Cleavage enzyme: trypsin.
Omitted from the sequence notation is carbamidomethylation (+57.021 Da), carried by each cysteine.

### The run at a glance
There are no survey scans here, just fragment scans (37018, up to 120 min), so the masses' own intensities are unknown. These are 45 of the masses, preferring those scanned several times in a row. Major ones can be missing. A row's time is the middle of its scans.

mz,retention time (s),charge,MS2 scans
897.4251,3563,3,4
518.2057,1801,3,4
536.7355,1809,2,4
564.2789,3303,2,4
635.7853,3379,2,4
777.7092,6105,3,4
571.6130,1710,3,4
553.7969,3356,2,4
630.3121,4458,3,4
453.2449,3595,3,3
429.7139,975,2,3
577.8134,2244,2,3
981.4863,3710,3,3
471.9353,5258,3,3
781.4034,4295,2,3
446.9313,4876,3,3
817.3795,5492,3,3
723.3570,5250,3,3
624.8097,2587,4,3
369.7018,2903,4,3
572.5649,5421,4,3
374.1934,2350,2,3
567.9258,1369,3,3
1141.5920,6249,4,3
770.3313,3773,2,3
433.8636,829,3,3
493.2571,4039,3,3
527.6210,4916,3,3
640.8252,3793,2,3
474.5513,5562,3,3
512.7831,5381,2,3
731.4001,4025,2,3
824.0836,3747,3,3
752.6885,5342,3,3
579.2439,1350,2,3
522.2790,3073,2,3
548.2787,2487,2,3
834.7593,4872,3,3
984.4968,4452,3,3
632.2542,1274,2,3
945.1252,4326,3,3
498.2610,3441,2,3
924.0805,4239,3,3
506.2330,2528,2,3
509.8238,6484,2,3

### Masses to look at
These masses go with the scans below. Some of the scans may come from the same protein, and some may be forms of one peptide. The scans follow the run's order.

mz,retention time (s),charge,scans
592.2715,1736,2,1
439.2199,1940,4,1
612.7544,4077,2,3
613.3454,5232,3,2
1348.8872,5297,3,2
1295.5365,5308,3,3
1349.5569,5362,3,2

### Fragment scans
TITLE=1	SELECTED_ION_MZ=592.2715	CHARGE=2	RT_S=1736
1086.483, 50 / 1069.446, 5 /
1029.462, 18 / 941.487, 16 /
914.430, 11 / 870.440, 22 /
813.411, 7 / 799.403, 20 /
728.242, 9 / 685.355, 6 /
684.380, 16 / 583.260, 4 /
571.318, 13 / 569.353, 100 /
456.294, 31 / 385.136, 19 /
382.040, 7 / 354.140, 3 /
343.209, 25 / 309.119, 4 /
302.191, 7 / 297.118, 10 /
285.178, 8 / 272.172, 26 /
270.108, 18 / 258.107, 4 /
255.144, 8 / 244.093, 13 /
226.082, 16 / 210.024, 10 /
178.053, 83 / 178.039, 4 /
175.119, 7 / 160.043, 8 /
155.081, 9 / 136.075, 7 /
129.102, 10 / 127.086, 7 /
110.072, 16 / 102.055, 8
Annotated peaks:
y1 +R	175.119
y2 +P	272.172
y3 +A	343.209
y4 +I	456.294
y5 +D	571.318
y6 +N	685.355
y7 +N	799.403
y8 +D	914.430
y9 +D	1029.462
y10 +G	1086.483
b2 +PG	155.081
b3 +D	270.108
b4 +D	385.136
b7 +NND	728.242
y2-NH3	255.144
y10-NH3	1069.446
a2	127.086
parent-H2O²⁺	583.260
Sequence: PGDDNNDIAPR
Conf.: 0.99

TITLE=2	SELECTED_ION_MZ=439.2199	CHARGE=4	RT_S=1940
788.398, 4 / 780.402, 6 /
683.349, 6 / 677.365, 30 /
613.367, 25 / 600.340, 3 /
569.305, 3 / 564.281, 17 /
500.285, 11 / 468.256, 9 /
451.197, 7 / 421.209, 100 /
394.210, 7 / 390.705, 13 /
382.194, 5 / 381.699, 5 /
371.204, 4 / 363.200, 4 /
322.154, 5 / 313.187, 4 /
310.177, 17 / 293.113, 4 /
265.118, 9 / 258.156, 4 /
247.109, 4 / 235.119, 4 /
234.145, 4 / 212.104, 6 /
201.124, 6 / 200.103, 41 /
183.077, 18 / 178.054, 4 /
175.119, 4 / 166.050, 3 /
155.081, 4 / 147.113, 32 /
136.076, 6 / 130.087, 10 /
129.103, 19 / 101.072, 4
Annotated peaks:
y1 +K	147.113
y2 +S	234.145
y3 +H	371.204
y4 +P	468.256
y5 +T	569.305
y6 +N	683.349
y7 +P	780.402
y7²⁺	390.705
y1-H2O	129.103
y1-NH3	130.087
y7-H2O²⁺	381.699
y7-NH3²⁺	382.194
int. PHS	322.154
immonium Q	101.072
Sequence: M(ox)KVQDQDLPNTPHSK
Conf.: 0.99

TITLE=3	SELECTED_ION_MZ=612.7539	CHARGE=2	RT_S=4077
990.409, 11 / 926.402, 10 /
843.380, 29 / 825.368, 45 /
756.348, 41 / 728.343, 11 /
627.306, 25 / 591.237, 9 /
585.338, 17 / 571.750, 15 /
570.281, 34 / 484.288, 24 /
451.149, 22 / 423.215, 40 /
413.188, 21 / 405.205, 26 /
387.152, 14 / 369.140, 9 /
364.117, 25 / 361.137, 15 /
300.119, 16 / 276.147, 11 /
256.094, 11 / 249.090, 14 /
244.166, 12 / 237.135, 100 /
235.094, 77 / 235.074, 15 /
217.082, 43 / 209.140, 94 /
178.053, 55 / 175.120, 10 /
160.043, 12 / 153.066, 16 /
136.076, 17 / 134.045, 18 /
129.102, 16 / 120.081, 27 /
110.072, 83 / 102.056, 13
Annotated peaks:
y1 +D	134.045
y2 +T	235.094
b2 +HV	237.135
b3 +W	423.215
b4 +F	570.281
b5 +G	627.306
b6 +E	756.348
b7 +S	843.380
b8 +M(ox)	990.409
y2-H2O	217.082
y3-H2O	364.117
y4-H2O	451.149
b3-H2O	405.205
b7-H2O	825.368
b7-H2O²⁺	413.188
a2	209.140
int. SM(ox)	235.074
int. M(ox)T	249.090
immonium E	102.056
immonium H	110.072
immonium F	120.081
Sequence: HVWFGESM(ox)TD
Conf.: 0.99

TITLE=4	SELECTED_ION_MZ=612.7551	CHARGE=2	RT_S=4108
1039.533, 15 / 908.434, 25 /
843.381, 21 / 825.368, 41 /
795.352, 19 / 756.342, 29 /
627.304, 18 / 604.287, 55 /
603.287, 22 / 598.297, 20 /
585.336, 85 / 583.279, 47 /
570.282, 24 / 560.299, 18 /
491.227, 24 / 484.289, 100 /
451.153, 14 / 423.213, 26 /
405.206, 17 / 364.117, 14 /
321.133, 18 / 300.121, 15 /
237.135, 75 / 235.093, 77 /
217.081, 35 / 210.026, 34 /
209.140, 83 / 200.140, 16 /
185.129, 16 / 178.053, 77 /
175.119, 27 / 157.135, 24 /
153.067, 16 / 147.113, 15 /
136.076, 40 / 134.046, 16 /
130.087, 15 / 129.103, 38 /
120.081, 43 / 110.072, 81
Same precursor as scan 3. Shared peaks include that scan's b2, b3, b4, b5, b6, b7, y1 and y2.
Annotated peaks:
y1 +D	134.046
y2 +T	235.093
b2 +HV	237.135
b3 +W	423.213
b4 +F	570.282
b5 +G	627.304
b6 +E	756.342
b7 +S	843.381
y2-H2O	217.081
y3-H2O	364.117
y4-H2O	451.153
b3-H2O	405.206
b7-H2O	825.368
a2	209.140
immonium H	110.072
immonium F	120.081
Sequence: HVWFGESM(ox)TD
Conf.: 0.99

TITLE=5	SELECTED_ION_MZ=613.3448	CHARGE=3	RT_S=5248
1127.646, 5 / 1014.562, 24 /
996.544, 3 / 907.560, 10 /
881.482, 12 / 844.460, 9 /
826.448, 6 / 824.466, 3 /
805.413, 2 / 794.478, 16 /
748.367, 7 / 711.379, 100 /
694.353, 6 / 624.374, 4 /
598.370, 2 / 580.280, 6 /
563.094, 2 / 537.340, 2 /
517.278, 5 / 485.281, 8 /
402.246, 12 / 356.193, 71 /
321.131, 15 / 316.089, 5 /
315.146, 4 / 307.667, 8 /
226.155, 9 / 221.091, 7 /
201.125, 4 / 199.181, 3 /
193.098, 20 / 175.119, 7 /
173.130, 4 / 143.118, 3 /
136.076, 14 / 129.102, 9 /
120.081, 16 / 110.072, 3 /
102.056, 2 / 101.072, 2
Annotated peaks:
y1 +R	175.119
y3 +VQ	402.246
y4 +D	517.278
y5²⁺ +P	307.667
y6 +P	711.379
y6²⁺	356.193
y7 +L	824.466
y8 +G	881.482
b2 +GY	221.091
b8	844.460
b10 +LG	1014.562
b11 +L	1127.646
y6-NH3	694.353
b8-H2O	826.448
b10-H2O	996.544
a2	193.098
int. SL-CO	173.130
int. SL	201.125
int. PK	226.155
int. PKPLT	537.340
int. PKPLTS	624.374
immonium Q	101.072
immonium Y	136.076
Sequence: GYPKPLTSLGLPPDVQR
Conf.: 0.99

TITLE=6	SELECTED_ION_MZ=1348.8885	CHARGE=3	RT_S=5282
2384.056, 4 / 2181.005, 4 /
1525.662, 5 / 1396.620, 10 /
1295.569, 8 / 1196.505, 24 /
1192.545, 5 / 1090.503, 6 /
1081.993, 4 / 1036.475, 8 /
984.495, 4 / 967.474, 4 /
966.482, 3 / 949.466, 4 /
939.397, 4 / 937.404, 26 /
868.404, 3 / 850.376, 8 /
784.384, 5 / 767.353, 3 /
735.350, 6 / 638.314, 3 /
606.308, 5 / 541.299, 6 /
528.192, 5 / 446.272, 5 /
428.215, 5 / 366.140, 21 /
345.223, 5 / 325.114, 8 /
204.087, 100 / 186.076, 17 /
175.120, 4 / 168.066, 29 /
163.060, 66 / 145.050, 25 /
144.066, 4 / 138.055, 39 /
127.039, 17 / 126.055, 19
Annotated peaks: no assignments
Sequence: unknown

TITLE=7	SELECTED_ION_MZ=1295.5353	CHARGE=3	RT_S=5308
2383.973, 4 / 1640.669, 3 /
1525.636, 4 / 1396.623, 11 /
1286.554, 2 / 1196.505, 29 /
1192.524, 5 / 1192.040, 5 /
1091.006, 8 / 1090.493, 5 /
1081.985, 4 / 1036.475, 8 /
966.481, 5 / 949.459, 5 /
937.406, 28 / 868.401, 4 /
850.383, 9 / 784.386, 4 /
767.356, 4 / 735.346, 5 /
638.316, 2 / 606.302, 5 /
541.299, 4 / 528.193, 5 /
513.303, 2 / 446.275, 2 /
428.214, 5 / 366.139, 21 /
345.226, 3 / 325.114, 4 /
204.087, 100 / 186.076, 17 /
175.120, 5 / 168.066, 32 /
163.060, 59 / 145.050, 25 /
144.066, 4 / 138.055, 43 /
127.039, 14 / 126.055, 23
Annotated peaks: no assignments
Sequence: unidentified

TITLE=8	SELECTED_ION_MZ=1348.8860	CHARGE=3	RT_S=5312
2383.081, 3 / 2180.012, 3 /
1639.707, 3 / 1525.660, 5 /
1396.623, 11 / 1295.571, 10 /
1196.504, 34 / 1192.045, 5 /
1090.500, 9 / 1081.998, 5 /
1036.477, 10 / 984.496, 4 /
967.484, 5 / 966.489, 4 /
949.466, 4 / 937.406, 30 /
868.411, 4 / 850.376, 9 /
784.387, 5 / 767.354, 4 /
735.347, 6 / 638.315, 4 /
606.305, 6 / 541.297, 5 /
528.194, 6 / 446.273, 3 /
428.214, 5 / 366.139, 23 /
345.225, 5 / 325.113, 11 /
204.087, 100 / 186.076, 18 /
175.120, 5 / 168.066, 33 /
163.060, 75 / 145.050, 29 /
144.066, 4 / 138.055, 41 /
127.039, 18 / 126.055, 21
Annotated peaks:
y1 +R	175.120
y3 +GL	345.225
y4 +T	446.273
y5 +C	606.305
y6 +E	735.347
y7 +D	850.376
y8 +S	937.406
y9 +V	1036.477
y10 +C	1196.504
y11 +V	1295.571
y12 +T	1396.623
y13 +E	1525.660
y14 +N	1639.707
b5	428.214
b6 +L	541.297
b8 +NE	784.387
b10 +TV	984.496
b7-NH3	638.315
b8-NH3	767.354
b9-NH3	868.411
b10-H2O	966.489
b10-NH3	967.484
ox HexNAc fragment	138.055
ox HexNAc fragment	144.066
ox HexNAc-2H2O	168.066
ox HexNAc-H2O	186.076
ox HexNAc	204.087
ox HexHexNAc	366.139
ox Hex2HexNAc	528.194
Y0²⁺	1090.500
Y1²⁺	1192.045
Y0	2180.012
Y1	2383.081
Sequence: GVAEALN(HexNAc2Hex9)ETVCVSDECTGLR
Conf.: 0.90
From: Putative alpha-mannosidase (RchiOBHm_Chr2g0176471, A0A2P6S6P1, Rosa chinensis)

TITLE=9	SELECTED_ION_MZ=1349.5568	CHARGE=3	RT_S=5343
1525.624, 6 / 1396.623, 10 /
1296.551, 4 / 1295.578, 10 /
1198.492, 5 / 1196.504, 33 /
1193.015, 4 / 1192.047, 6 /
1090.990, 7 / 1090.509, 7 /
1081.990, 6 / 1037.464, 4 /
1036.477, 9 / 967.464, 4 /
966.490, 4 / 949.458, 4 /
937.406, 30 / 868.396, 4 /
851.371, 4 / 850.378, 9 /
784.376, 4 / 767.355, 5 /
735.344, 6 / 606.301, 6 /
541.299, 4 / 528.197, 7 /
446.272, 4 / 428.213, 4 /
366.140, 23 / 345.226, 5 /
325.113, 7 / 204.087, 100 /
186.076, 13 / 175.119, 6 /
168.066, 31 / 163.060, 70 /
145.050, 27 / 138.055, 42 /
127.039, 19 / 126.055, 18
Annotated peaks:
y1 +R	175.119
y3 +GL	345.226
y4 +T	446.272
y5 +C	606.301
y6 +E	735.344
y7 +D	850.378
y8 +S	937.406
y9 +V	1036.477
y10 +C	1196.504
y11 +V	1295.578
y12 +T	1396.623
b5	428.213
b6 +L	541.299
b8 +NE	784.376
b8-NH3	767.355
b9-NH3	868.396
b10-H2O	966.490
b10-NH3	967.464
ox HexNAc fragment	138.055
ox HexNAc-2H2O	168.066
ox HexNAc-H2O	186.076
ox HexNAc	204.087
ox HexHexNAc	366.140
ox Hex2HexNAc	528.197
Y0²⁺	1090.509
Y1²⁺	1192.047
Sequence: GVAEALNETVCVSDECTGLR plus an N-glycan near 1867 Da; its composition is open
Conf.: 0.90
From: Putative alpha-mannosidase (RchiOBHm_Chr2g0176471, A0A2P6S6P1, Rosa chinensis)

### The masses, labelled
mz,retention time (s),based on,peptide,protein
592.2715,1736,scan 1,PGDDNNDIAPR,-
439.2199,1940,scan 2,M(ox)KVQDQDLPNTPHSK,-
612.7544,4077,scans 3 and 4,HVWFGESM(ox)TD,-
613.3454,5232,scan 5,GYPKPLTSLGLPPDVQR,-
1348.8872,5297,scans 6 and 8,GVAEALN(HexNAc2Hex9)ETVCVSDECTGLR,Putative alpha-mannosidase (A0A2P6S6P1)
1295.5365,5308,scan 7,not assigned,-
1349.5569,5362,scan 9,"GVAEALNETVCVSDECTGLR with an N-glycan of about 1867 Da, composition not settled",Putative alpha-mannosidase (A0A2P6S6P1)